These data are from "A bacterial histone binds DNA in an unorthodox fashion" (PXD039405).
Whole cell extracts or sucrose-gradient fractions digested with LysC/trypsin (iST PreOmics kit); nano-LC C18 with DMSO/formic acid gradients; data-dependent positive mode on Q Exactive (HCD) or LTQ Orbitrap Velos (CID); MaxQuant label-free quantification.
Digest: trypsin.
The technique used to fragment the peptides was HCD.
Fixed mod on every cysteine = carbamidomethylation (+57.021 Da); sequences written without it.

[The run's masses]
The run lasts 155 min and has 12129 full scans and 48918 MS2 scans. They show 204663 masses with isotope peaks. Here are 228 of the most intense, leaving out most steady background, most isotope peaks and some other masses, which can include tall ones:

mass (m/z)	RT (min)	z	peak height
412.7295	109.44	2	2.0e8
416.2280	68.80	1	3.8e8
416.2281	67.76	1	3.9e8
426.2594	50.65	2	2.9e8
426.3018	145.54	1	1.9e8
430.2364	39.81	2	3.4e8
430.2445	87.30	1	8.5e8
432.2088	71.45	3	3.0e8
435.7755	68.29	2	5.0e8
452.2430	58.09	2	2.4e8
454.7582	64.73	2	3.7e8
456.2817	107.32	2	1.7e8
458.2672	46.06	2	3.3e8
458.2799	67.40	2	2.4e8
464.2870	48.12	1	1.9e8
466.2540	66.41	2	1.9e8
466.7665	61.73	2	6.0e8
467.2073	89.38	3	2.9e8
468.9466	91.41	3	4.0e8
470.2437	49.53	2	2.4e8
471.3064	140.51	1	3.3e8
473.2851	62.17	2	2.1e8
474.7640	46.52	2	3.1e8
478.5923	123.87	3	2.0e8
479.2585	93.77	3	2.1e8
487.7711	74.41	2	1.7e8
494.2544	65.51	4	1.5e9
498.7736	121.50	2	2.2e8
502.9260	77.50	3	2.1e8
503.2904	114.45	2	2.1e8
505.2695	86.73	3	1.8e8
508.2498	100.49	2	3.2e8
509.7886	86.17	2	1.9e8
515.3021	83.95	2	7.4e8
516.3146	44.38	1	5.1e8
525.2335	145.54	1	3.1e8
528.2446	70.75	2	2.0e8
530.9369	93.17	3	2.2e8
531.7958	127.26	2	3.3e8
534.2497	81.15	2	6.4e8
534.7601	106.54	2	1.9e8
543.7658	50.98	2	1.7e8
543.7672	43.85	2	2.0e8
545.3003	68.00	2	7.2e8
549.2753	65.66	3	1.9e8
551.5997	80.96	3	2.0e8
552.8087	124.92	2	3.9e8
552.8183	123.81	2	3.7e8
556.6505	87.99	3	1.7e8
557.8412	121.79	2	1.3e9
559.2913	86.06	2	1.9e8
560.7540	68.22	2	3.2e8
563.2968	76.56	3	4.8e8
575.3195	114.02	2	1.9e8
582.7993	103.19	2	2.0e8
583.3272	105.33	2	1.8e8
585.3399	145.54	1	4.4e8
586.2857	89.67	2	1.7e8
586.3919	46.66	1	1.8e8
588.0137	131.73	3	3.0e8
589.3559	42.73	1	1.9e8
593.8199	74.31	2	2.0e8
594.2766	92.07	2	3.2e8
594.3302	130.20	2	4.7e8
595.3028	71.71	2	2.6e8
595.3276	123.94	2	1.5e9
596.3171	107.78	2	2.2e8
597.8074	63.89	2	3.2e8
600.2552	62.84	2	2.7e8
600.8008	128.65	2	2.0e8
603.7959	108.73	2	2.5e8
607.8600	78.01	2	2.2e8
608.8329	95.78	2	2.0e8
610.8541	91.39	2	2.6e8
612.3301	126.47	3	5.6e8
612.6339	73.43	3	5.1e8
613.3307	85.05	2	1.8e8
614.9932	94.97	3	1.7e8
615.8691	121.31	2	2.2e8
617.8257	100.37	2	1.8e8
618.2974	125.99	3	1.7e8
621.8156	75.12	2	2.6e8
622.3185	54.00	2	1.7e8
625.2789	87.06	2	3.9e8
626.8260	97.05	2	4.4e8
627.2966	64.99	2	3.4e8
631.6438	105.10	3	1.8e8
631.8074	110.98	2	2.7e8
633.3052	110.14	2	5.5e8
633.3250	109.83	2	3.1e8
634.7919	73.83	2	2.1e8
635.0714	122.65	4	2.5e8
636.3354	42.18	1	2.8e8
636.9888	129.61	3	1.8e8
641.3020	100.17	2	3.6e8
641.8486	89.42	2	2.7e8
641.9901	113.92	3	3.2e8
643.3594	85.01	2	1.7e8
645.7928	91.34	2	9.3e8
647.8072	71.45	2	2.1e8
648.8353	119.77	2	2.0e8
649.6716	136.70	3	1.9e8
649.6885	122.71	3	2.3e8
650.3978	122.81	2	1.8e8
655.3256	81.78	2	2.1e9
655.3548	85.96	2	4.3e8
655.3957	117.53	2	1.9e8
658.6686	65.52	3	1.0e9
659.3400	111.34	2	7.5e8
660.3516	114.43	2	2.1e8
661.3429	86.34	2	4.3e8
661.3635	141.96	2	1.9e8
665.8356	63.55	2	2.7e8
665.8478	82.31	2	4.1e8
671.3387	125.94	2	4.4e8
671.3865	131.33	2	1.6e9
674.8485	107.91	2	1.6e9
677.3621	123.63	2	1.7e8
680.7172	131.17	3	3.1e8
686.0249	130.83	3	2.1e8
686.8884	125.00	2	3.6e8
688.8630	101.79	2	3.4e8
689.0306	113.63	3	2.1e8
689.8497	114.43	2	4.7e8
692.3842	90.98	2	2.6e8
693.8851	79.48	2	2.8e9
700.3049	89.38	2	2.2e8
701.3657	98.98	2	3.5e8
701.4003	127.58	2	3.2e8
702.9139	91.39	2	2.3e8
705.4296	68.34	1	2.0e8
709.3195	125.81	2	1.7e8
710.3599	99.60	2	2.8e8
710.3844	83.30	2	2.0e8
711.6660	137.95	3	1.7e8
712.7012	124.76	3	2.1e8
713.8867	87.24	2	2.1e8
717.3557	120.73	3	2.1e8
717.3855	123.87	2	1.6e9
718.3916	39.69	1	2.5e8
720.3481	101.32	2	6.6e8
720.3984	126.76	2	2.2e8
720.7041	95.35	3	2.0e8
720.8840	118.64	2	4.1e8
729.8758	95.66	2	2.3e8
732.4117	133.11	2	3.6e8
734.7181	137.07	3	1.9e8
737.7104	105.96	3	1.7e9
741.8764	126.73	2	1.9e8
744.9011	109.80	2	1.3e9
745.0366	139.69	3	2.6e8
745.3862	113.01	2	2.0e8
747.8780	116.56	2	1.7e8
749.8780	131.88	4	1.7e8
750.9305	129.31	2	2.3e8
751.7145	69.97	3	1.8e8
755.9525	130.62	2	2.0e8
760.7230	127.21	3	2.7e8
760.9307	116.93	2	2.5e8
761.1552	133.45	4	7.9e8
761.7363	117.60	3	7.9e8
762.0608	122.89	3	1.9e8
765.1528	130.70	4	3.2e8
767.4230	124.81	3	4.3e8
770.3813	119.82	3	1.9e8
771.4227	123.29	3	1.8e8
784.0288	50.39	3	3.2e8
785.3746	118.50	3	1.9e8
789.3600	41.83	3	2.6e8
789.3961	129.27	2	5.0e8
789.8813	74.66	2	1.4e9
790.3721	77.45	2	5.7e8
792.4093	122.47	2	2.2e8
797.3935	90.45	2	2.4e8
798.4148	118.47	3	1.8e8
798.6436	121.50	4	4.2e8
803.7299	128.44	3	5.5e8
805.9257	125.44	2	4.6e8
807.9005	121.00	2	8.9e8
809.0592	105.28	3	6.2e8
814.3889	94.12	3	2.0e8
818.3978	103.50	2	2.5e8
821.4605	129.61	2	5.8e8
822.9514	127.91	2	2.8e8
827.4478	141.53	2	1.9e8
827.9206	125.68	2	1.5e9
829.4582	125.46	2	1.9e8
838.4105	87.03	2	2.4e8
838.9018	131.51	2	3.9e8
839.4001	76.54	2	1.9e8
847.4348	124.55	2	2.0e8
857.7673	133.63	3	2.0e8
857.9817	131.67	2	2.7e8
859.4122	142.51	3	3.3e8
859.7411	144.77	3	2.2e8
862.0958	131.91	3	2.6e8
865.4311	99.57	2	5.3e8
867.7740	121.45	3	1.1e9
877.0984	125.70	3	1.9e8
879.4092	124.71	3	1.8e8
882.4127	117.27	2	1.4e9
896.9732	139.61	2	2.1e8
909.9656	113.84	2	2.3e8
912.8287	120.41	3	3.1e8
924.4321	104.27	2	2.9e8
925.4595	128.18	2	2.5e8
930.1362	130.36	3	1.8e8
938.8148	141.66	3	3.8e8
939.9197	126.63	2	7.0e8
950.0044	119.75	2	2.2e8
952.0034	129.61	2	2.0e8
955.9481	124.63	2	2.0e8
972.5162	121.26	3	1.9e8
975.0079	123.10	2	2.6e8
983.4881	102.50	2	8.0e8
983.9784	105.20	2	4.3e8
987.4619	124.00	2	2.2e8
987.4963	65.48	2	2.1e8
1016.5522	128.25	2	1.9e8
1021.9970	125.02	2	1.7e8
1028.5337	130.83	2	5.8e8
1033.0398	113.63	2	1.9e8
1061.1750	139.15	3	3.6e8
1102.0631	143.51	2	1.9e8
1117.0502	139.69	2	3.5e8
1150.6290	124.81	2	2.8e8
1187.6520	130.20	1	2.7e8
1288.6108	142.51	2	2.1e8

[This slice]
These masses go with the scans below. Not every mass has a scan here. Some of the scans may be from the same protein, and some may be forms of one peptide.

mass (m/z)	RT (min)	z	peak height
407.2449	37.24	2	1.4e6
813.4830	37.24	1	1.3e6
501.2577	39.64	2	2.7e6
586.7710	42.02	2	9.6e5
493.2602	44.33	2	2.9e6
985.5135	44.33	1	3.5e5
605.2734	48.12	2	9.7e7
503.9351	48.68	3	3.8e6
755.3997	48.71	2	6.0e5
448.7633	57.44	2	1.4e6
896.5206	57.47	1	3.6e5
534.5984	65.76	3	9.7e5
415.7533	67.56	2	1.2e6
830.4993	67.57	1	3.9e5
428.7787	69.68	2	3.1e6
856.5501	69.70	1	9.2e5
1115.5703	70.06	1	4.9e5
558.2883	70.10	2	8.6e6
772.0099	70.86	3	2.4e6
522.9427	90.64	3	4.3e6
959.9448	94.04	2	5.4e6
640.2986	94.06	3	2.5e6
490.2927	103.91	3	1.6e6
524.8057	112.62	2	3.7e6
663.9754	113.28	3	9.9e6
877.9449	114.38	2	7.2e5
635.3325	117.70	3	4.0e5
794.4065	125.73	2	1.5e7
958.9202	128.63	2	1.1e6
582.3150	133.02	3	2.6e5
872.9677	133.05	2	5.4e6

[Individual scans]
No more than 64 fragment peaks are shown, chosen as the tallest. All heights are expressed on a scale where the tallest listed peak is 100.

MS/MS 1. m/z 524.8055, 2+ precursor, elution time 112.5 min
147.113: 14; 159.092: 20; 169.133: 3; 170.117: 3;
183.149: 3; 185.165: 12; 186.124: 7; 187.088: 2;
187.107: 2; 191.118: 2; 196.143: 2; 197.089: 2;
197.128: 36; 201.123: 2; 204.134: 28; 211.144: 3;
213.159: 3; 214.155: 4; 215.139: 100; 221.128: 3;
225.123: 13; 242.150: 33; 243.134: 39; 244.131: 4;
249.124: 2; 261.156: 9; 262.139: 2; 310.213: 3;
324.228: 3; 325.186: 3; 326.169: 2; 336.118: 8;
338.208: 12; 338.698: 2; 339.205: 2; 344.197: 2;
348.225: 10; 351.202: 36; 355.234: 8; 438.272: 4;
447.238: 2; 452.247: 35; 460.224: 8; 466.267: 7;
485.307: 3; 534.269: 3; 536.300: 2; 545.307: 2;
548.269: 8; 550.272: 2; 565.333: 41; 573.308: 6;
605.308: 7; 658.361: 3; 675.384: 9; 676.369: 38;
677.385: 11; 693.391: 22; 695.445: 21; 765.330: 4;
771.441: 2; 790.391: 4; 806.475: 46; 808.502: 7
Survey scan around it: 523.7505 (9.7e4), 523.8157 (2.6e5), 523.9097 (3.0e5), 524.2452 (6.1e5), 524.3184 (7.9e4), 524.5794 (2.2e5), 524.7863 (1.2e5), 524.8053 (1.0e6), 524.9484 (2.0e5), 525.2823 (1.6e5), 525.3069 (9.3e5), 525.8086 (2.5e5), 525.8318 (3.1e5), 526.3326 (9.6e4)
Explained peaks:
| m/z | ion |
|---|---|
| 147.11 | y1+ |
| 204.13 | y2+ |
| 351.20 | y3+ |
| 452.25 | y4+ |
| 565.33 | y5+ |
| 693.39 | y6+ |
| 806.48 | y7+ |
| 243.13 | b2+ |
| 186.12 | y2-H2O+ |
| 187.11 | y2-NH3+ |
| 675.38 | y6-H2O+ |
| 676.37 | y6-NH3+ |
| 225.12 | b2-H2O+ |
| 338.21 | b3-H2O+ |
| 466.27 | b4-H2O+ |
| 215.14 | a2+ |
| 214.16 | int LQ-CO |
| 221.13 | int TF-CO |
| 242.15 | int LQ |
| 249.12 | int TF |
| 355.23 | int ILQ |
Possible sequences:
  EILQLTFGK | 0.99

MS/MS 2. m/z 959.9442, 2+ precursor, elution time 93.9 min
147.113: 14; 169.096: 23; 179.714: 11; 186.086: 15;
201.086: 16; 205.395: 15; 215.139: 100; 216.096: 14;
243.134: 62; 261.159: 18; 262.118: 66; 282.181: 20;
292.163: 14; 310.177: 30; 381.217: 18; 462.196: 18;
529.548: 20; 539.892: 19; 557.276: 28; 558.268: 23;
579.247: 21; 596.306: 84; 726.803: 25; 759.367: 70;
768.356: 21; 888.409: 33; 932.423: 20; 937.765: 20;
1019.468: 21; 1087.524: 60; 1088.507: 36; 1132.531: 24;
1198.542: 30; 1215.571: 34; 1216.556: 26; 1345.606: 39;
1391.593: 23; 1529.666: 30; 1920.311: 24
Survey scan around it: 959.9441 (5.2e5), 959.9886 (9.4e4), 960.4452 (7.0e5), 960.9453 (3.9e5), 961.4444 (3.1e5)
Explained peaks:
| m/z | ion |
|---|---|
| 147.11 | y1+ |
| 310.18 | y2+ |
| 381.22 | y3+ |
| 596.31 | y5+ |
| 759.37 | y6+ |
| 888.41 | y7+ |
| 1215.57 | y10+ |
| 243.13 | b2+ |
| 1198.54 | y10-NH3+ |
| 557.28 | b5-H2O+ |
| 215.14 | a2+ |
| 186.09 | int NA |
| 201.09 | int AE |
| 216.10 | int SQ |
| 261.16 | int LF |
| 262.12 | int FN |
| 462.20 | int FNAE |
Possible sequences:
  ELFNAEQQAEYSQAYK | 0.99

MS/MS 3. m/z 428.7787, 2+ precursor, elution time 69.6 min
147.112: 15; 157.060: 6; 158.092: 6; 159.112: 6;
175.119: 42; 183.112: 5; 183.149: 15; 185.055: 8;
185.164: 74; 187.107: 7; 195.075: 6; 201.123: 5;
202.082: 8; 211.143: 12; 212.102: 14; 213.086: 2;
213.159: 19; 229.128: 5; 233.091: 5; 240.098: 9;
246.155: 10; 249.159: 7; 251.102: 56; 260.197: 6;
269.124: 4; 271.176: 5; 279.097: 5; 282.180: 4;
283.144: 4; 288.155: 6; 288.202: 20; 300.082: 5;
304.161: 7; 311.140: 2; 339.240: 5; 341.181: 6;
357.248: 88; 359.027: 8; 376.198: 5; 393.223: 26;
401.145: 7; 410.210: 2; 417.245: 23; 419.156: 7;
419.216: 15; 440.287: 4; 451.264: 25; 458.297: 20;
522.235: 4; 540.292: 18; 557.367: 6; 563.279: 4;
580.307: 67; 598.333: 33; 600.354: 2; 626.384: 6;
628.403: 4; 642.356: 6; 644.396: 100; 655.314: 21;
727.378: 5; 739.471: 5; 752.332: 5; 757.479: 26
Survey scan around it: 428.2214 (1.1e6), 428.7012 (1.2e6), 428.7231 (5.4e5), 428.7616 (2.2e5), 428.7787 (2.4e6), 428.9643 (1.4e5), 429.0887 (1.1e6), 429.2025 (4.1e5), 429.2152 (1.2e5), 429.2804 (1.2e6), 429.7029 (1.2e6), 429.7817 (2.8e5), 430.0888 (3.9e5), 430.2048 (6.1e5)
Explained peaks:
| m/z | ion |
|---|---|
| 147.11 | y1+ |
| 260.20 | y2+ |
| 357.25 | y3+ |
| 458.30 | y4+ |
| 557.37 | y5+ |
| 644.40 | y6+ |
| 757.48 | y7+ |
| 213.16 | b2+ |
| 339.24 | y3-H2O+ |
| 440.29 | y4-H2O+ |
| 626.38 | y6-H2O+ |
| 739.47 | y7-H2O+ |
| 282.18 | b3-H2O+ |
| 185.16 | a2+ |
| 288.16 | int SVT |
Possible sequences:
  VLSVTPIK | 0.99

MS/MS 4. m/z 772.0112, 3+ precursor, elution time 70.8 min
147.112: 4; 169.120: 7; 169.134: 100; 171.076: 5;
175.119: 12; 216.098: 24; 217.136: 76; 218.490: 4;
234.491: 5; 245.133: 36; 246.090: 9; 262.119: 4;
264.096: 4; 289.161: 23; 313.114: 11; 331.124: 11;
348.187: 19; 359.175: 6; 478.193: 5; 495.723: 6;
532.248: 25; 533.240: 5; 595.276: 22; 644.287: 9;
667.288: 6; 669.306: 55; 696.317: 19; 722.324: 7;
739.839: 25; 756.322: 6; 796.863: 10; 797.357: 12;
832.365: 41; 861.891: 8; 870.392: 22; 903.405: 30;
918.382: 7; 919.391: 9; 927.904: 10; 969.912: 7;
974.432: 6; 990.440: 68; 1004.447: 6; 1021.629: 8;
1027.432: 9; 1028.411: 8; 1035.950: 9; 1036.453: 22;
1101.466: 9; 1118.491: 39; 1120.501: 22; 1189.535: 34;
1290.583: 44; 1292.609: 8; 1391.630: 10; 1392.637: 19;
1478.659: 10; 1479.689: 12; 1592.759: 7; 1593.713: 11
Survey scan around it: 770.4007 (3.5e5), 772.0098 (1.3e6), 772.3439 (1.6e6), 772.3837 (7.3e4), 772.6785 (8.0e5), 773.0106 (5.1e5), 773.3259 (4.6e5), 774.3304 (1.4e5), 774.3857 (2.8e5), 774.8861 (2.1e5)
Explained peaks:
| m/z | ion |
|---|---|
| 175.12 | y1+ |
| 289.16 | y2+ |
| 532.25 | y4+ |
| 669.31 | y5+ |
| 832.37 | y6+ |
| 903.41 | y7+ |
| 990.44 | y8+ |
| 495.72 | y8++ |
| 1118.49 | y9+ |
| 1189.54 | y10+ |
| 595.28 | y10++ |
| 1290.58 | y11+ |
| 1391.63 | y12+ |
| 696.32 | y12++ |
| 1478.66 | y13+ |
| 739.84 | y13++ |
| 796.86 | y14++ |
| 870.39 | y15++ |
| 927.90 | y16++ |
| 245.13 | b2+ |
| 359.18 | b3+ |
| 722.32 | b6+ |
| 1101.47 | y9-NH3+ |
| 919.39 | y16-NH3++ |
| 969.91 | y17-NH3++ |
| 217.14 | a2+ |
| 216.10 | int NT |
| 246.09 | int MN |
| 262.12 | int FN |
| 313.11 | int NTD-H2O |
| 331.12 | int NTD |
| 478.19 | int NTDF |
Possible sequences:
  LMNTDFNSTTAQSAYHNENR | 0.99

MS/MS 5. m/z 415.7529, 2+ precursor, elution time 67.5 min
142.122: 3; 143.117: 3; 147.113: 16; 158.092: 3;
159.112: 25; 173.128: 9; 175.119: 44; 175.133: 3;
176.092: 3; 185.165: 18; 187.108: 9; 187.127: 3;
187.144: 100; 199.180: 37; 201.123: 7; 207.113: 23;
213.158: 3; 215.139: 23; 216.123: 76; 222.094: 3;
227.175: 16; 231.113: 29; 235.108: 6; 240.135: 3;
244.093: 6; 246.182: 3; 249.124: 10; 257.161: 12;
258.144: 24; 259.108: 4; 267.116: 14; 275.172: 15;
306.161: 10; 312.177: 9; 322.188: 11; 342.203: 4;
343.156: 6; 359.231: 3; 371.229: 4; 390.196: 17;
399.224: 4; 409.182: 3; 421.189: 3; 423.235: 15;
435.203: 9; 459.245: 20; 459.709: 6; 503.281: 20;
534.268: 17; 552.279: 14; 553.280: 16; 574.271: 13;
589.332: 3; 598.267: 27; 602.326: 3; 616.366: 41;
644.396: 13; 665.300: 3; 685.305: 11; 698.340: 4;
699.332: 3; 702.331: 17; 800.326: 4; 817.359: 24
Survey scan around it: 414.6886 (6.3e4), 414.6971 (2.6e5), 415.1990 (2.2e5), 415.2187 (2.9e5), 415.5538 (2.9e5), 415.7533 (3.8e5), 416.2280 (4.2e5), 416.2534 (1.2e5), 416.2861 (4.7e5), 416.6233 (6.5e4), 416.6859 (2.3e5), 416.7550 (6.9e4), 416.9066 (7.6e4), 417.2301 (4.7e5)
Explained peaks:
| m/z | ion |
|---|---|
| 147.11 | y1+ |
| 275.17 | y2+ |
| 390.20 | y3+ |
| 503.28 | y4+ |
| 616.37 | y5+ |
| 215.14 | b2+ |
| 257.16 | y2-H2O+ |
| 258.14 | y2-NH3+ |
| 187.14 | a2+ |
| 342.20 | int LLD |
Possible sequences:
  TLLLDQK | 0.85
Another precursor seems to contribute: ILVTDQDFHR (3+, m/z 415.22): y1+ 175.12, b2+ 227.18, y2+ 312.18, y3+ 459.25, y4+ 574.27, y5+ 702.33, y6+ 817.36

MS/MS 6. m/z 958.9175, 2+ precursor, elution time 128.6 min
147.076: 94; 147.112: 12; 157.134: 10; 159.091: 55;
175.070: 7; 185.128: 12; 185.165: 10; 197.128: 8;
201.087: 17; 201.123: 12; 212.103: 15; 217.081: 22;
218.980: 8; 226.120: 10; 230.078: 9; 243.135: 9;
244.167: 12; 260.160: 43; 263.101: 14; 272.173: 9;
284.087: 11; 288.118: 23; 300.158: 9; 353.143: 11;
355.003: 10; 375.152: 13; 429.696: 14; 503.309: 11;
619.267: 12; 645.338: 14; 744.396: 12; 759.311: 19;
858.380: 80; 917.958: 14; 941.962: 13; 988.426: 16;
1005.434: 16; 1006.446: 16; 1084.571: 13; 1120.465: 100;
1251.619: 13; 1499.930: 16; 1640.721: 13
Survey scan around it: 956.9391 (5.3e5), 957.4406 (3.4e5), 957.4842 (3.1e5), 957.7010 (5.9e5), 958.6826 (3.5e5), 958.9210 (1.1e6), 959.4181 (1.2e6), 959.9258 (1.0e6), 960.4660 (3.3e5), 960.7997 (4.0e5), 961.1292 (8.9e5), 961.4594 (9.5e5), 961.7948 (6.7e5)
Explained peaks:
| m/z | ion |
|---|---|
| 147.08 | y1+ |
| 260.16 | y2+ |
| 212.10 | b2+ |
| 759.31 | b8+ |
| 858.38 | b9+ |
| 1005.43 | b10+ |
| 1120.47 | b11+ |
| 243.14 | y2-NH3+ |
| 353.14 | b4-NH3+ |
| 988.43 | b10-NH3+ |
| 157.13 | int AI-CO |
| 175.07 | int SS |
| 185.13 | int AI |
| 201.09 | int EA |
| 217.08 | int SE |
| 263.10 | int FD |
| 288.12 | int SEA |
| 375.15 | int SSEA |
| 1006.45 | b10+ isotope |
Possible sequences:
  NPTGSGMNVFDYSSEAIQ | 0.90

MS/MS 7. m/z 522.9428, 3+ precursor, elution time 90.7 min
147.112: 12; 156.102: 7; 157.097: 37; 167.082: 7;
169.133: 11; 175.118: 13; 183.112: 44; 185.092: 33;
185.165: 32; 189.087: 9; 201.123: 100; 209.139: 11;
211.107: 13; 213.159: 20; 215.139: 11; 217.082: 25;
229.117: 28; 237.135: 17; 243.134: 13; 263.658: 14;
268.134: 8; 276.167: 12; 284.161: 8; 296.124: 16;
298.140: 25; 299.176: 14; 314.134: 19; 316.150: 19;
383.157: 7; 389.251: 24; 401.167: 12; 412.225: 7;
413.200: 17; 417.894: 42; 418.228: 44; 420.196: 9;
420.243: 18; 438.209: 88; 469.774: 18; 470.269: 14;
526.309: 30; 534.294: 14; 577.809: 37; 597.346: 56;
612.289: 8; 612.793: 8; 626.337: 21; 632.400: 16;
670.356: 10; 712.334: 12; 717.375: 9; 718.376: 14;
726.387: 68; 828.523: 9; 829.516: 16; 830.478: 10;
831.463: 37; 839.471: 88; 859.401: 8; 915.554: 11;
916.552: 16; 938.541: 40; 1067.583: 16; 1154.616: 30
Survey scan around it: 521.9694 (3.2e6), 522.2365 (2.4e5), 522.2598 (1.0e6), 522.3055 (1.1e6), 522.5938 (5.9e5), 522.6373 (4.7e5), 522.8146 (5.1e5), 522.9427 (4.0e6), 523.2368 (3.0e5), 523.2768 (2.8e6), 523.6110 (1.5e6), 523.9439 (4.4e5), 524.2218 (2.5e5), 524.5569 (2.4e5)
Explained peaks:
| m/z | ion |
|---|---|
| 175.12 | y1+ |
| 276.17 | y2+ |
| 389.25 | y3+ |
| 526.31 | y4+ |
| 263.66 | y4++ |
| 597.35 | y5+ |
| 299.18 | y5++ |
| 726.39 | y6+ |
| 839.47 | y7+ |
| 420.24 | y7++ |
| 938.54 | y8+ |
| 469.77 | y8++ |
| 1067.58 | y9+ |
| 534.29 | y9++ |
| 1154.62 | y10+ |
| 577.81 | y10++ |
| 626.34 | y11++ |
| 417.89 | y11+++ |
| 229.12 | b2+ |
| 316.15 | b3+ |
| 413.20 | b4+ |
| 211.11 | b2-H2O+ |
| 298.14 | b3-H2O+ |
| 201.12 | a2+ |
| 157.10 | int SP-CO |
| 167.08 | int SP-H2O |
| 185.09 | int SP |
| 185.17 | int VL-CO |
| 189.09 | int SE-CO |
| 213.16 | int VL |
| 215.14 | int IT |
| 217.08 | int SE |
| 243.13 | int LE |
| 284.16 | int VSP |
| 296.12 | int PSE-H2O |
| 314.13 | int PSE |
| 401.17 | int SPSE |
| 418.23 | y11+++ isotope |
Possible sequences:
  EVSPSEVLEAHITR | 0.99
Another precursor seems to contribute: HVSNPLSPVSSVLVK (3+, m/z 521.63): y1+ 147.11, b2+ 237.14, b4+ 438.21, y6+ 632.40, y8+ 828.52, y9+ 915.55

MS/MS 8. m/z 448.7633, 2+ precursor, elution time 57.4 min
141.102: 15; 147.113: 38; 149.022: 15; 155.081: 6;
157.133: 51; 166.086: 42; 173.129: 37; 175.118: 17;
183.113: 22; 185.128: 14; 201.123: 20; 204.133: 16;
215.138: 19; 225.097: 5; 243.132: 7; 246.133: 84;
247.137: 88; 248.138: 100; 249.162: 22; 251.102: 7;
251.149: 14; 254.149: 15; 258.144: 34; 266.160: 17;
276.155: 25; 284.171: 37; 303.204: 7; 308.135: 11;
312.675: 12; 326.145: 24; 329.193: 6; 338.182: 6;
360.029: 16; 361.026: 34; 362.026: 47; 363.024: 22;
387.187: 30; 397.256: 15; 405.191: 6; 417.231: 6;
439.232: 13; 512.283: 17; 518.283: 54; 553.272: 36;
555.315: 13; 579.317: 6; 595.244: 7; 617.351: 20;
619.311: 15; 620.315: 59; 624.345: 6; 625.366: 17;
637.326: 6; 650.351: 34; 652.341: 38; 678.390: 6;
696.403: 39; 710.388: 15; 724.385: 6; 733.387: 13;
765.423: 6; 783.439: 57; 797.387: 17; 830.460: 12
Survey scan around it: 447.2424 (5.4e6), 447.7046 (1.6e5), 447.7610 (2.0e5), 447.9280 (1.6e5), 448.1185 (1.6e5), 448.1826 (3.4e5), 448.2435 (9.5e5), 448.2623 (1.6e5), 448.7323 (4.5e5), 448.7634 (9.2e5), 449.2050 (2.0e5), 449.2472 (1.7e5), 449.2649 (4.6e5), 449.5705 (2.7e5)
Explained peaks:
| m/z | ion |
|---|---|
| 147.11 | y1+ |
| 284.17 | y2+ |
| 397.26 | y3+ |
| 512.28 | y4+ |
| 625.37 | y5+ |
| 696.40 | y6+ |
| 783.44 | y7+ |
| 201.12 | b2+ |
| 266.16 | y2-H2O+ |
| 678.39 | y6-H2O+ |
| 765.42 | y7-H2O+ |
| 183.11 | b2-H2O+ |
| 254.15 | b3-H2O+ |
| 173.13 | a2+ |
| 387.19 | int SALD |
Possible sequences:
  LSALDLHK | 0.99

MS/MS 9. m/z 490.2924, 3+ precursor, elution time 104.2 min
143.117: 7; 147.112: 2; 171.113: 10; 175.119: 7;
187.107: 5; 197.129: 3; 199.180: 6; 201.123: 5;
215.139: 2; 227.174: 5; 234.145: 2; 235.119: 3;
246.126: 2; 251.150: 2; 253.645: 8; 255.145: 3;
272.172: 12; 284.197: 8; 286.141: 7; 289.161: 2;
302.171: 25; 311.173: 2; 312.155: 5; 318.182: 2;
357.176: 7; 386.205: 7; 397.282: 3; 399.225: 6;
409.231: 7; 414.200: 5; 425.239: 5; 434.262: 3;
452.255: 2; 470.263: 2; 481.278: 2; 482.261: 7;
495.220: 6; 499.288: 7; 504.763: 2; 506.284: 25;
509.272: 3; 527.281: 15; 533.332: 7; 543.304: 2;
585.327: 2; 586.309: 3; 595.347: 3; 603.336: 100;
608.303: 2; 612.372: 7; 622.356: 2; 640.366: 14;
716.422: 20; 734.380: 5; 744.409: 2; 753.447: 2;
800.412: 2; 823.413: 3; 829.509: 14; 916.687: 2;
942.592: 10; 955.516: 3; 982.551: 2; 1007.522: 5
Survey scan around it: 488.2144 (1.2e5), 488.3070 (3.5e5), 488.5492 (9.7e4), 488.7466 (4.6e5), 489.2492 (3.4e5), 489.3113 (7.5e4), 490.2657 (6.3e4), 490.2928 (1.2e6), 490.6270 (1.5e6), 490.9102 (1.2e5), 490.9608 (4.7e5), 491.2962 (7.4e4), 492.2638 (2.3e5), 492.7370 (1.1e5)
Explained peaks:
| m/z | ion |
|---|---|
| 175.12 | y1+ |
| 272.17 | y2+ |
| 409.23 | y3+ |
| 506.28 | y4+ |
| 253.65 | y4++ |
| 603.34 | y5+ |
| 302.17 | y5++ |
| 716.42 | y6+ |
| 829.51 | y7+ |
| 942.59 | y8+ |
| 171.11 | b2+ |
| 357.18 | b4+ |
| 414.20 | b5+ |
| 527.28 | b6+ |
| 640.37 | b7+ |
| 753.45 | b8+ |
| 255.15 | y2-NH3+ |
| 586.31 | y5-NH3+ |
| 509.27 | b6-H2O+ |
| 622.36 | b7-H2O+ |
| 143.12 | a2+ |
| 386.21 | a5+ |
| 499.29 | a6+ |
| 612.37 | a7+ |
| 199.18 | int IL-CO |
| 227.17 | int IL |
| 235.12 | int PH |
| 284.20 | int GIL |
| 286.14 | int DGI |
| 397.28 | int GILI |
| 399.23 | int DGIL |
Possible sequences:
  LGADGILILPPHPR | 0.99

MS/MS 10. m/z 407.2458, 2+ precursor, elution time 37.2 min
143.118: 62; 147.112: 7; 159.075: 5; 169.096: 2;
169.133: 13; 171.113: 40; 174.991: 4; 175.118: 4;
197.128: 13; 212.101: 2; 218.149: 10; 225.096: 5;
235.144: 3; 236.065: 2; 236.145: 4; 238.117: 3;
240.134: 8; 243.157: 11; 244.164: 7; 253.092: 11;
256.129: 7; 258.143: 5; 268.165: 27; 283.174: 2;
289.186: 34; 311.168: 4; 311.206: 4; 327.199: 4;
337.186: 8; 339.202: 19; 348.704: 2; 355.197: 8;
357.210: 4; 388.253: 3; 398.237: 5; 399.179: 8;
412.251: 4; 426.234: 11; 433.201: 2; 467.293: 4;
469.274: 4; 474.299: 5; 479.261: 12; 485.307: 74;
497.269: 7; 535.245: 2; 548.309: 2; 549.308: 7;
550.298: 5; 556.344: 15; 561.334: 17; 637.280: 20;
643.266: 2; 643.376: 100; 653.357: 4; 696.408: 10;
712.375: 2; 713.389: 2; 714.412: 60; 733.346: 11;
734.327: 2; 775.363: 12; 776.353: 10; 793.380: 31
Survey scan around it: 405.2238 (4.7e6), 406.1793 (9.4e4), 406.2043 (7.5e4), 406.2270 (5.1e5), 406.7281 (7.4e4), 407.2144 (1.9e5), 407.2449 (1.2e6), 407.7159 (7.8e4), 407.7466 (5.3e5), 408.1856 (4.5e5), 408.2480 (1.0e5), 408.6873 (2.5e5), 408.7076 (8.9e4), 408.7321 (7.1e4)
Explained peaks:
| m/z | ion |
|---|---|
| 147.11 | y1+ |
| 218.15 | y2+ |
| 289.19 | y3+ |
| 388.25 | y4+ |
| 485.31 | y5+ |
| 243.16 | y5++ |
| 556.34 | y6+ |
| 643.38 | y7+ |
| 714.41 | y8+ |
| 171.11 | b2+ |
| 258.14 | b3+ |
| 426.23 | b5+ |
| 696.41 | y8-H2O+ |
| 348.70 | y8-H2O++ |
| 240.13 | b3-H2O+ |
| 311.17 | b4-H2O+ |
| 143.12 | a2+ |
| 398.24 | prec-H2O++ |
| 159.08 | int AS |
| 169.10 | int AP |
| 169.13 | int PV-CO |
| 197.13 | int PV |
| 238.12 | int SAP-H2O |
| 256.13 | int SAP |
| 268.17 | int APV |
| 339.20 | int APVA |
| 355.20 | int SAPV |
Possible sequences:
  VASAPVAAK | 0.99

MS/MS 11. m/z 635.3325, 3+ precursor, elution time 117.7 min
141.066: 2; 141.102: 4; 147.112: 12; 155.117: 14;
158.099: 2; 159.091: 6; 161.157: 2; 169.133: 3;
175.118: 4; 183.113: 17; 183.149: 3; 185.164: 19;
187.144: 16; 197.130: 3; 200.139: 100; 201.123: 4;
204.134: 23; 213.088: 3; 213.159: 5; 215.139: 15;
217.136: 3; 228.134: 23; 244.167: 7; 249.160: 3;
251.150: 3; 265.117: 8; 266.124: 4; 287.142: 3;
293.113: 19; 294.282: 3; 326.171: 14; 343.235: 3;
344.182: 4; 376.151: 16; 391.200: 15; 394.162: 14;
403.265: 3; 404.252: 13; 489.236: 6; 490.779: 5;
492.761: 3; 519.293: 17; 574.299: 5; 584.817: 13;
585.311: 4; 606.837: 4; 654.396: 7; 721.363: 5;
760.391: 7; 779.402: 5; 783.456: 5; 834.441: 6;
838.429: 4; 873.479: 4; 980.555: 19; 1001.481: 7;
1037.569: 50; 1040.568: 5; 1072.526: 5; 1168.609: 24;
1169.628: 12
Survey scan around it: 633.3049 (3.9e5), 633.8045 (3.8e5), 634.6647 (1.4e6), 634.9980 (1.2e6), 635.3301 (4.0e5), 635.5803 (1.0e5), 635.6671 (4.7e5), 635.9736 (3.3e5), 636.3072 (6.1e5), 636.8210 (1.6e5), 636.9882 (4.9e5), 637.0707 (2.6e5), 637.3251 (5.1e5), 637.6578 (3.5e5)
Explained peaks:
| m/z | ion |
|---|---|
| 147.11 | y1+ |
| 204.13 | y2+ |
| 404.25 | y4+ |
| 654.40 | y6+ |
| 980.56 | y9+ |
| 490.78 | y9++ |
| 1037.57 | y10+ |
| 519.29 | y10++ |
| 1168.61 | y11+ |
| 584.82 | y11++ |
| 228.13 | b2+ |
| 391.20 | b3+ |
| 1001.48 | b9-H2O+ |
| 200.14 | a2+ |
| 183.11 | int LS-H2O |
| 187.14 | int TL-CO |
| 197.13 | int TL-H2O |
| 201.12 | int LS |
| 215.14 | int TL |
| 251.15 | int HL |
| 265.12 | int YE-CO |
| 266.12 | int QH |
| 293.11 | int YE |
| 326.17 | int ETL-H2O |
| 344.18 | int ETL |
| 376.15 | int YET-H2O |
| 394.16 | int YET |
Possible sequences:
  NLYETLMGPTQHLSIGK via the M+2 peak | 0.99

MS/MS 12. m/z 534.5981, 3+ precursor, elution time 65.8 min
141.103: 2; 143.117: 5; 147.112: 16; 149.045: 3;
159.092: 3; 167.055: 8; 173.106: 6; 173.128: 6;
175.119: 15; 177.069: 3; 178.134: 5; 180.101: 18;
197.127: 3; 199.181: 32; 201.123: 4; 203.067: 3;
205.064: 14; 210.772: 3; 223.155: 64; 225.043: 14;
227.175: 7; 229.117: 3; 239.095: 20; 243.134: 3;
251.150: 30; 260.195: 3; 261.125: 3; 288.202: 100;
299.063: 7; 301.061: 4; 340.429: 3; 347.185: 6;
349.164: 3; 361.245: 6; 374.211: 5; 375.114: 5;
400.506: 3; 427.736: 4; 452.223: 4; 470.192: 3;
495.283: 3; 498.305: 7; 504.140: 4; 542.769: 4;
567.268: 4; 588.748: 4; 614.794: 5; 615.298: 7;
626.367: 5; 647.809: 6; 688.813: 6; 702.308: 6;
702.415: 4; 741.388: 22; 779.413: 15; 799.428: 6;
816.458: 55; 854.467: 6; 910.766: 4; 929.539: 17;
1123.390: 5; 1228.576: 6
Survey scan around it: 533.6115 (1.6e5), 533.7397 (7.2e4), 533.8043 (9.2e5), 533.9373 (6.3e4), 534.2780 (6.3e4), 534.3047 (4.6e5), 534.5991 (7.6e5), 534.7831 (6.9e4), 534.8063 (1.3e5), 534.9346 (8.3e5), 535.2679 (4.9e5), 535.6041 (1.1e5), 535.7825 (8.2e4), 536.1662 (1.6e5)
Explained peaks:
| m/z | ion |
|---|---|
| 147.11 | y1+ |
| 260.20 | y2+ |
| 361.25 | y3+ |
| 498.31 | y4+ |
| 626.37 | y5+ |
| 741.39 | y6+ |
| 854.47 | y7+ |
| 427.74 | y7++ |
| 542.77 | y9++ |
| 1228.58 | y11+ |
| 614.79 | y11++ |
| 227.18 | b2+ |
| 374.21 | b3+ |
| 199.18 | a2+ |
| 615.30 | y11++ isotope |
Possible sequences:
  ILM(+15.99)GSDDIDQHTLK | 0.99
Another precursor seems to contribute: HINSLVDIR (2+, m/z 533.80): y1+ 175.12, b2+ 251.15, y2+ 288.20, b4+ 452.22, y6+ 702.42, y7+ 816.46, y8+ 929.54

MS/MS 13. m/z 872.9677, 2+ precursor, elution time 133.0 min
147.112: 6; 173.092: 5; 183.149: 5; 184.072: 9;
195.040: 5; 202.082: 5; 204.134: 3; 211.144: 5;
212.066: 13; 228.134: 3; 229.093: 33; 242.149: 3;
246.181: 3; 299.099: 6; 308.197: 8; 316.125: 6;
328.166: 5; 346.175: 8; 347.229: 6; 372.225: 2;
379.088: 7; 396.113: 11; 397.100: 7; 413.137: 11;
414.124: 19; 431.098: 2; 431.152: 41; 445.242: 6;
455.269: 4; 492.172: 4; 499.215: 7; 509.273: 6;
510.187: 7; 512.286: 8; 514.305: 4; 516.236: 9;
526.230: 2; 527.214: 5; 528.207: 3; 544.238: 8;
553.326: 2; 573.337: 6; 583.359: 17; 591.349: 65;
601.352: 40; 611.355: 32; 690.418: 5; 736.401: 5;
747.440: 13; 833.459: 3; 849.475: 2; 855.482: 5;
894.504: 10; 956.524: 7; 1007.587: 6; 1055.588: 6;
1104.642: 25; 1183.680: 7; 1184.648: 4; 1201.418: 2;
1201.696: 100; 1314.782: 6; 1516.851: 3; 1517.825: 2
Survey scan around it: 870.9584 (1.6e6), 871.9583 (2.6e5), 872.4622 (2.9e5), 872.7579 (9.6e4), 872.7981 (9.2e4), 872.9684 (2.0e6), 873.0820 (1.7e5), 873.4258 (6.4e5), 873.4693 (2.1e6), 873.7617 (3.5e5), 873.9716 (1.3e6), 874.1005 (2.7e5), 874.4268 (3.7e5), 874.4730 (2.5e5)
Explained peaks:
| m/z | ion |
|---|---|
| 147.11 | y1+ |
| 246.18 | y2+ |
| 347.23 | y3+ |
| 591.35 | y5+ |
| 690.42 | y6+ |
| 747.44 | y7+ |
| 894.50 | y8+ |
| 1007.59 | y9+ |
| 1104.64 | y10+ |
| 1201.70 | y11+ |
| 601.35 | y11++ |
| 1314.78 | y12+ |
| 1516.85 | y14+ |
| 229.09 | b2+ |
| 316.13 | b3+ |
| 431.15 | b4+ |
| 544.24 | b5+ |
| 573.34 | y5-H2O+ |
| 1183.68 | y11-H2O+ |
| 212.07 | b2-NH3+ |
| 299.10 | b3-NH3+ |
| 413.14 | b4-H2O+ |
| 414.12 | b4-NH3+ |
| 526.23 | b5-H2O+ |
| 527.21 | b5-NH3+ |
| 183.15 | int LP-CO |
| 184.07 | int NS-H2O |
| 202.08 | int NS |
| 211.14 | int LP |
| 308.20 | int LPP |
| 328.17 | int PFT-H2O |
| 346.18 | int PFT |
| 445.24 | int VPFT |
| 512.29 | int PPLFG |
| 514.31 | int PLFGV |
| 611.36 | int PPLFGV |
Possible sequences:
  NNSDLPPLFGVPFTVK | 0.99

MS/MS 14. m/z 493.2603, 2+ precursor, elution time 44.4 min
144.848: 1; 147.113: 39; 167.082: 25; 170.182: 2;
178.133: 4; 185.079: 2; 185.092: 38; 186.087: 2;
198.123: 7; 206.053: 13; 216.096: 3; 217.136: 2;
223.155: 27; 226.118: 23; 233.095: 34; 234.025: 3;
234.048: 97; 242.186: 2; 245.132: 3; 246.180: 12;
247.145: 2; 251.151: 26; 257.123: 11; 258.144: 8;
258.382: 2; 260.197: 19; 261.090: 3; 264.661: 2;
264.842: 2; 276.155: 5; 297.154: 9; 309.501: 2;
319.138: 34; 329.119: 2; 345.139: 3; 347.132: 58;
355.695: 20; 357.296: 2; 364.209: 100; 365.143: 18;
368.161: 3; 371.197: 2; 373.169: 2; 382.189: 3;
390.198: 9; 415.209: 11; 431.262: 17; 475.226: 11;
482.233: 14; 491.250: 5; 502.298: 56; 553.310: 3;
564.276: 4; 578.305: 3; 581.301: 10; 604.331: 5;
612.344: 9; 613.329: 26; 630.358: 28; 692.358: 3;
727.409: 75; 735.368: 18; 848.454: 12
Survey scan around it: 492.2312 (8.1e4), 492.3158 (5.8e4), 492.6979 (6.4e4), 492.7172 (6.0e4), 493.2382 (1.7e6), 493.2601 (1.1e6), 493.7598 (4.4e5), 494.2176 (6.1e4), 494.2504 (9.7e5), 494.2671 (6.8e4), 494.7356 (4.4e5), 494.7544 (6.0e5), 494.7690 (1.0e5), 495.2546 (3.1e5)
Explained peaks:
| m/z | ion |
|---|---|
| 147.11 | y1+ |
| 276.16 | y2+ |
| 390.20 | y3+ |
| 491.25 | y4+ |
| 604.33 | y5+ |
| 735.37 | y6+ |
| 848.45 | y7+ |
| 251.15 | b2+ |
| 382.19 | b3+ |
| 258.14 | y2-H2O+ |
| 373.17 | y3-NH3+ |
| 578.31 | b5-H2O+ |
| 692.36 | b6-H2O+ |
| 223.16 | a2+ |
Possible sequences:
  HLMLTNEK | 0.99
Another precursor seems to contribute: EMPQAGQVK (2+, m/z 494.25): y2+ 246.18, b2+ 261.09, y4+ 431.26, y5+ 502.30, y6+ 630.36, y7+ 727.41

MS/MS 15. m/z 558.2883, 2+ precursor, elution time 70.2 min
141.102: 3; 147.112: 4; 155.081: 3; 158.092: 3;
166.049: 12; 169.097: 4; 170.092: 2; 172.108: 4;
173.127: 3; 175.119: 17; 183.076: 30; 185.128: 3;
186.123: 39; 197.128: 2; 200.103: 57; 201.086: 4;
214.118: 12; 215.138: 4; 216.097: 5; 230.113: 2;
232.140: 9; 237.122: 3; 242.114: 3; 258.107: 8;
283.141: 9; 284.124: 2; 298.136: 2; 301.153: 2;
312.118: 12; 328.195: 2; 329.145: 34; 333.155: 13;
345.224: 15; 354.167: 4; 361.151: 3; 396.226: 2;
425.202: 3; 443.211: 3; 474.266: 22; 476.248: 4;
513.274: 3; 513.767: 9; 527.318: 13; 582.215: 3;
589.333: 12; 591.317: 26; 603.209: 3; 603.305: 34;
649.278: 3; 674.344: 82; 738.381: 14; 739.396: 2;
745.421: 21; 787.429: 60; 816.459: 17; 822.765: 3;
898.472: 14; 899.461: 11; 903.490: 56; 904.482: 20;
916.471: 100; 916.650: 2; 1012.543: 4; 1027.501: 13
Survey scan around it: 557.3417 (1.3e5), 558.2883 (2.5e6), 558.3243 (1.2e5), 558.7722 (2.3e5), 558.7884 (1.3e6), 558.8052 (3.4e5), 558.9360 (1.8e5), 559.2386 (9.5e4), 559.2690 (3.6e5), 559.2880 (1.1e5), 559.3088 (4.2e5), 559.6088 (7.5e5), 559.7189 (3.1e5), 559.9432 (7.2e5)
Explained peaks:
| m/z | ion |
|---|---|
| 175.12 | y1+ |
| 232.14 | y2+ |
| 345.22 | y3+ |
| 474.27 | y4+ |
| 603.31 | y5+ |
| 674.34 | y6+ |
| 787.43 | y7+ |
| 916.47 | y8+ |
| 200.10 | b2+ |
| 329.15 | b3+ |
| 158.09 | y1-NH3+ |
| 328.20 | y3-NH3+ |
| 1027.50 | y9-NH3+ |
| 513.77 | y9-H2O++ |
| 183.08 | b2-NH3+ |
| 312.12 | b3-NH3+ |
| 425.20 | b4-NH3+ |
| 172.11 | a2+ |
| 301.15 | a3+ |
| 185.13 | int LA |
| 201.09 | int AE |
| 230.11 | int QE-CO |
| 258.11 | int QE |
| 443.21 | int ELAE |
Possible sequences:
  AQELAEELGR | 0.99

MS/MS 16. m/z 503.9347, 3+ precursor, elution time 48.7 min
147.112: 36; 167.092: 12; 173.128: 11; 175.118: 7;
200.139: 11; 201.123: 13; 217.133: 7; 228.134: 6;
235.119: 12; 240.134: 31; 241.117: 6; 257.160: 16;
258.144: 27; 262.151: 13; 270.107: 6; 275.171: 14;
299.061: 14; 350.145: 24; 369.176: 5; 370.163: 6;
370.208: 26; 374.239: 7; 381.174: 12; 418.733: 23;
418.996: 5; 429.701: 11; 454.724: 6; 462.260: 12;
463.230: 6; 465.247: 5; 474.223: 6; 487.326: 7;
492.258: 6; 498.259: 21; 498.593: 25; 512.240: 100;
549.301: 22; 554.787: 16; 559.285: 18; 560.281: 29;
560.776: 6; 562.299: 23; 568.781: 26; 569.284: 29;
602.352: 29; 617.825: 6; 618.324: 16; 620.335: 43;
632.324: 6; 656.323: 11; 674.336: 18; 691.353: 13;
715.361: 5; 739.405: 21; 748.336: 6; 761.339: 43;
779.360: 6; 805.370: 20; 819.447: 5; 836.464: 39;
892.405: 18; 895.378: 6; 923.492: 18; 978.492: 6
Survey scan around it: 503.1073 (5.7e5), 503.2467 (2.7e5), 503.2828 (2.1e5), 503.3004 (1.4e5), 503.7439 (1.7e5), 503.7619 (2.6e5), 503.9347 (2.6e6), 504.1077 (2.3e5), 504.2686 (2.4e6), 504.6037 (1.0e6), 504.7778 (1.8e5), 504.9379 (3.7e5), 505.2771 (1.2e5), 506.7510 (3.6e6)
Explained peaks:
| m/z | ion |
|---|---|
| 147.11 | y1+ |
| 275.17 | y2+ |
| 374.24 | y3+ |
| 487.33 | y4+ |
| 602.35 | y5+ |
| 739.41 | y6+ |
| 370.21 | y6++ |
| 836.46 | y7+ |
| 418.73 | y7++ |
| 923.49 | y8+ |
| 562.30 | y10++ |
| 691.35 | y12++ |
| 258.14 | b2+ |
| 474.22 | b4+ |
| 674.34 | b6+ |
| 454.72 | b8++ |
| 512.24 | b9++ |
| 568.78 | b10++ |
| 618.32 | b11++ |
| 257.16 | y2-H2O+ |
| 819.45 | y7-NH3+ |
| 617.83 | y11-H2O++ |
| 240.13 | b2-H2O+ |
| 241.12 | b2-NH3+ |
| 369.18 | b3-H2O+ |
| 370.16 | b3-NH3+ |
| 569.28 | b5-H2O+ |
| 656.32 | b6-H2O+ |
| 498.26 | prec-NH3+++ |
| 173.13 | int SL-CO |
| 200.14 | int VQ-CO |
| 201.12 | int SL |
| 228.13 | int VQ |
| 235.12 | int PH |
| 350.15 | int PHD |
| 463.23 | int PHDI |
| 465.25 | int HDIV |
| 498.59 | prec-NH3+++ isotope |
Possible sequences:
  KEESLSPHDIVQK | 0.99

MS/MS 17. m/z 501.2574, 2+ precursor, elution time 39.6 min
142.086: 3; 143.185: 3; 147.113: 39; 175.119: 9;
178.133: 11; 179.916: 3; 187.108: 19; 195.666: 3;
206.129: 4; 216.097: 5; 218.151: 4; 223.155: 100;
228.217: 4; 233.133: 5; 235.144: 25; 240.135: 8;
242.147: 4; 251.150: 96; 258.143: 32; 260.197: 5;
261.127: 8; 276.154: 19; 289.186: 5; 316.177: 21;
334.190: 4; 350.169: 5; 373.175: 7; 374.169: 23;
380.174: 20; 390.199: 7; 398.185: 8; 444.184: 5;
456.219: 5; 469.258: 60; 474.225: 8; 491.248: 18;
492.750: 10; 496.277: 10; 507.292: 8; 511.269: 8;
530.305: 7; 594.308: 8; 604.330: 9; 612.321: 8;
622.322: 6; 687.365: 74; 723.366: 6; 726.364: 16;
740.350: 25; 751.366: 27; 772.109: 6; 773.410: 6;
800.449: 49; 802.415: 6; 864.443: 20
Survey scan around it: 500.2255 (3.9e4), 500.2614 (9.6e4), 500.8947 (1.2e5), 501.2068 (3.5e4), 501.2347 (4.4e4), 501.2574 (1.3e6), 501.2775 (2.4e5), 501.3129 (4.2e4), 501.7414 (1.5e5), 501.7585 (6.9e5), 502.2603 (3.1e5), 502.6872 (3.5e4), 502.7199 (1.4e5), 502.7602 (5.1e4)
Against scan 14, this peptide measures about 15.99 Da heavier. Shared peaks include scan 14's b2+, y1+, y2+, y3+, y4+ and y5+. Shifted by that mass: that scan's b3+ to 398.19, y6+ to 751.37, y7+ to 864.44.
Explained peaks:
| m/z | ion |
|---|---|
| 147.11 | y1+ |
| 276.15 | y2+ |
| 390.20 | y3+ |
| 491.25 | y4+ |
| 604.33 | y5+ |
| 751.37 | y6+ |
| 864.44 | y7+ |
| 251.15 | b2+ |
| 398.19 | b3+ |
| 511.27 | b4+ |
| 612.32 | b5+ |
| 726.36 | b6+ |
| 258.14 | y2-H2O+ |
| 373.18 | y3-NH3+ |
| 474.23 | y4-NH3+ |
| 687.37 | y6-CH4SO+ |
| 800.45 | y7-CH4SO+ |
| 334.19 | b3-CH4SO+ |
| 380.17 | b3-H2O+ |
| 594.31 | b5-H2O+ |
| 223.16 | a2+ |
| 469.26 | prec-CH4SO++ |
| 492.75 | prec-NH3++ |
| 216.10 | int TN |
| 233.13 | int LM(+15.99)-CO |
| 261.13 | int LM(+15.99) |
Possible sequences:
  HLM(+15.99)LTNEK | 0.99

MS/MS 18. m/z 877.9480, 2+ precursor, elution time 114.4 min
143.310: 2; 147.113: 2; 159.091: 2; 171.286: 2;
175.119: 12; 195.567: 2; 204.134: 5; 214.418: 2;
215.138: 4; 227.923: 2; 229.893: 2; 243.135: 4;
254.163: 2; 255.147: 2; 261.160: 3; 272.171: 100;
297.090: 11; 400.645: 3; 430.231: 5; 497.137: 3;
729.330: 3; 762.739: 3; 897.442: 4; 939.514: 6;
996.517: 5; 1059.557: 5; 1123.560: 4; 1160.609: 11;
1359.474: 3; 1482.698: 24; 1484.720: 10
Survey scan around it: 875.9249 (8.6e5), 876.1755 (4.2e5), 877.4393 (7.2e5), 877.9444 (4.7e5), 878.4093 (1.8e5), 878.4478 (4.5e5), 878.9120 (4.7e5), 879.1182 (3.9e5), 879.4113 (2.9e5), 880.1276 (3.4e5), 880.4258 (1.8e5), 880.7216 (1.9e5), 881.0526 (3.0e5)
Explained peaks:
| m/z | ion |
|---|---|
| 175.12 | y1+ |
| 272.17 | y2+ |
| 261.16 | b2+ |
| 897.44 | b8+ |
| 996.52 | b9+ |
| 1482.70 | b13+ |
| 254.16 | y2-H2O+ |
| 255.15 | y2-NH3+ |
| 215.14 | int EL-CO |
| 243.14 | int EL |
Possible sequences:
  LFEELGAHVEELDPR via the M+1 peak | 0.65

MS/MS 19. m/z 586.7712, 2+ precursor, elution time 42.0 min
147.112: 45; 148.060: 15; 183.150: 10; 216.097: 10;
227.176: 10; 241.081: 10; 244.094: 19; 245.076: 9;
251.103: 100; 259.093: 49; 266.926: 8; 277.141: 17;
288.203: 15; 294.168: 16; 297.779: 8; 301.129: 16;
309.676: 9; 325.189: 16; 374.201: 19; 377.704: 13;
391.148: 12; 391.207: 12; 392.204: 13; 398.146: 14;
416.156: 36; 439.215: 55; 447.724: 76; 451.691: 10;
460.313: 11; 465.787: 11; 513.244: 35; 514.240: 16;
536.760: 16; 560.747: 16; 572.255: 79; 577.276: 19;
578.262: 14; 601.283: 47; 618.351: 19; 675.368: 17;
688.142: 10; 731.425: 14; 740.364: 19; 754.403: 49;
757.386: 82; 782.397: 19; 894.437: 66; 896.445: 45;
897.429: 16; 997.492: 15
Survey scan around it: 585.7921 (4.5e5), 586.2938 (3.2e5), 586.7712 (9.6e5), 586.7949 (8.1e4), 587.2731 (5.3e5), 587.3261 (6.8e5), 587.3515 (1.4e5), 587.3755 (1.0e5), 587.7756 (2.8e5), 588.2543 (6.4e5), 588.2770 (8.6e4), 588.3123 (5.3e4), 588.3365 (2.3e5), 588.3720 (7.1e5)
Explained peaks:
| m/z | ion |
|---|---|
| 148.06 | y1+ |
| 391.15 | y3+ |
| 601.28 | y5+ |
| 757.39 | y6+ |
| 894.44 | y7+ |
| 447.72 | y7++ |
| 416.16 | b3+ |
| 572.26 | b4+ |
| 782.40 | b6+ |
| 896.45 | b7+ |
| 513.24 | b8++ |
| 259.09 | y2-H2O+ |
| 740.36 | y6-NH3+ |
| 439.22 | y7-NH3++ |
| 398.15 | b3-H2O+ |
| 251.10 | a2+ |
| 754.40 | a6+ |
| 578.26 | prec-NH3++ |
| 216.10 | int NE-CO |
| 244.09 | int NE |
| 294.17 | int HR |
| 301.13 | int YH |
| 325.19 | int PIN |
Possible sequences:
  DYHRPINEE | 0.99

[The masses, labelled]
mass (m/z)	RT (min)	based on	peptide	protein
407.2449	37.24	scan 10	VASAPVAAK	Uncharacterized protein (Q6MR80)
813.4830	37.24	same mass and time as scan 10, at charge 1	VASAPVAAK	Uncharacterized protein (Q6MR80)
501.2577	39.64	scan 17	HLM(+15.99)LTNEK	Uncharacterized protein (Q6MR80)
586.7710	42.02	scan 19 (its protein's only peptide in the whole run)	DYHRPINEE	Inner membrane protein YgaP-like transmembrane domain-containing protein (Q6MJ94) (rests on one peptide)
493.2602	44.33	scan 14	HLMLTNEK	Uncharacterized protein (Q6MR80)
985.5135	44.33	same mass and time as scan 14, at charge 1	HLMLTNEK	Uncharacterized protein (Q6MR80)
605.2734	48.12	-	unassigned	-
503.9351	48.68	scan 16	KEESLSPHDIVQK	Uncharacterized protein (Q6MR80)
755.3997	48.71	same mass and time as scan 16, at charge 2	KEESLSPHDIVQK	Uncharacterized protein (Q6MR80)
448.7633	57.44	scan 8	LSALDLHK	Putative amidase (Q6MJR1)
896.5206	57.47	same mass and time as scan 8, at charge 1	LSALDLHK	Putative amidase (Q6MJR1)
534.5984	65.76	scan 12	ILM(+15.99)GSDDIDQHTLK	Putative amidase (Q6MJR1)
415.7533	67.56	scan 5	TLLLDQK	Putative amidase (Q6MJR1)
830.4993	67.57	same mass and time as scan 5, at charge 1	TLLLDQK	Putative amidase (Q6MJR1)
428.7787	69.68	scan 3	VLSVTPIK	Uncharacterized protein (Q6MR80)
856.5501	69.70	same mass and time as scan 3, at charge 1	VLSVTPIK	Uncharacterized protein (Q6MR80)
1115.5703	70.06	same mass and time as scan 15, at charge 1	AQELAEELGR	Uncharacterized protein (Q6MR80)
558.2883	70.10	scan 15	AQELAEELGR	Uncharacterized protein (Q6MR80)
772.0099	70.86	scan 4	LMNTDFNSTTAQSAYHNENR	Uncharacterized protein (Q6MR80)
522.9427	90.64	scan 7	EVSPSEVLEAHITR	Putative amidase (Q6MJR1)
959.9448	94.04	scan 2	ELFNAEQQAEYSQAYK	Uncharacterized protein (Q6MR80)
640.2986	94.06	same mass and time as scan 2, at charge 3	ELFNAEQQAEYSQAYK	Uncharacterized protein (Q6MR80)
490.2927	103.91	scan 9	LGADGILILPPHPR	Putative amidase (Q6MJR1)
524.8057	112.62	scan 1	EILQLTFGK	Putative amidase (Q6MJR1)
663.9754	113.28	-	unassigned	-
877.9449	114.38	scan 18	LFEELGAHVEELDPR via the M+1 peak (uncertain)	Putative amidase (Q6MJR1), if the peptide is right
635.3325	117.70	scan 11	NLYETLMGPTQHLSIGK via the M+2 peak	Putative amidase (Q6MJR1)
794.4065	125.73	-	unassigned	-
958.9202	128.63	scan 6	NPTGSGMNVFDYSSEAIQ	Uncharacterized protein (Q6MR80)
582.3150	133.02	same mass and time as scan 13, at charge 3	NNSDLPPLFGVPFTVK	Putative amidase (Q6MJR1)
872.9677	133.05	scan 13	NNSDLPPLFGVPFTVK	Putative amidase (Q6MJR1)

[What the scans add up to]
- Scans 1, 5, 7, 8, 9, 11, 12 and 13: 8 peptides of Putative amidase (Bd2708, Q6MJR1). These scans cover residues 7-14, 20-33, 66-81, 215-221, 243-256, 334-359 and 400-413 of its 489 residues. Scan 18 may belong here too.
- Scans 2, 3, 4, 6, 10, 14, 15, 16 and 17: 8 peptides of Uncharacterized protein (Bd0217, Q6MR80). These scans cover residues 28-36, 47-54, 69-88, 97-106, 110-138 and 165-190 of its 190 residues.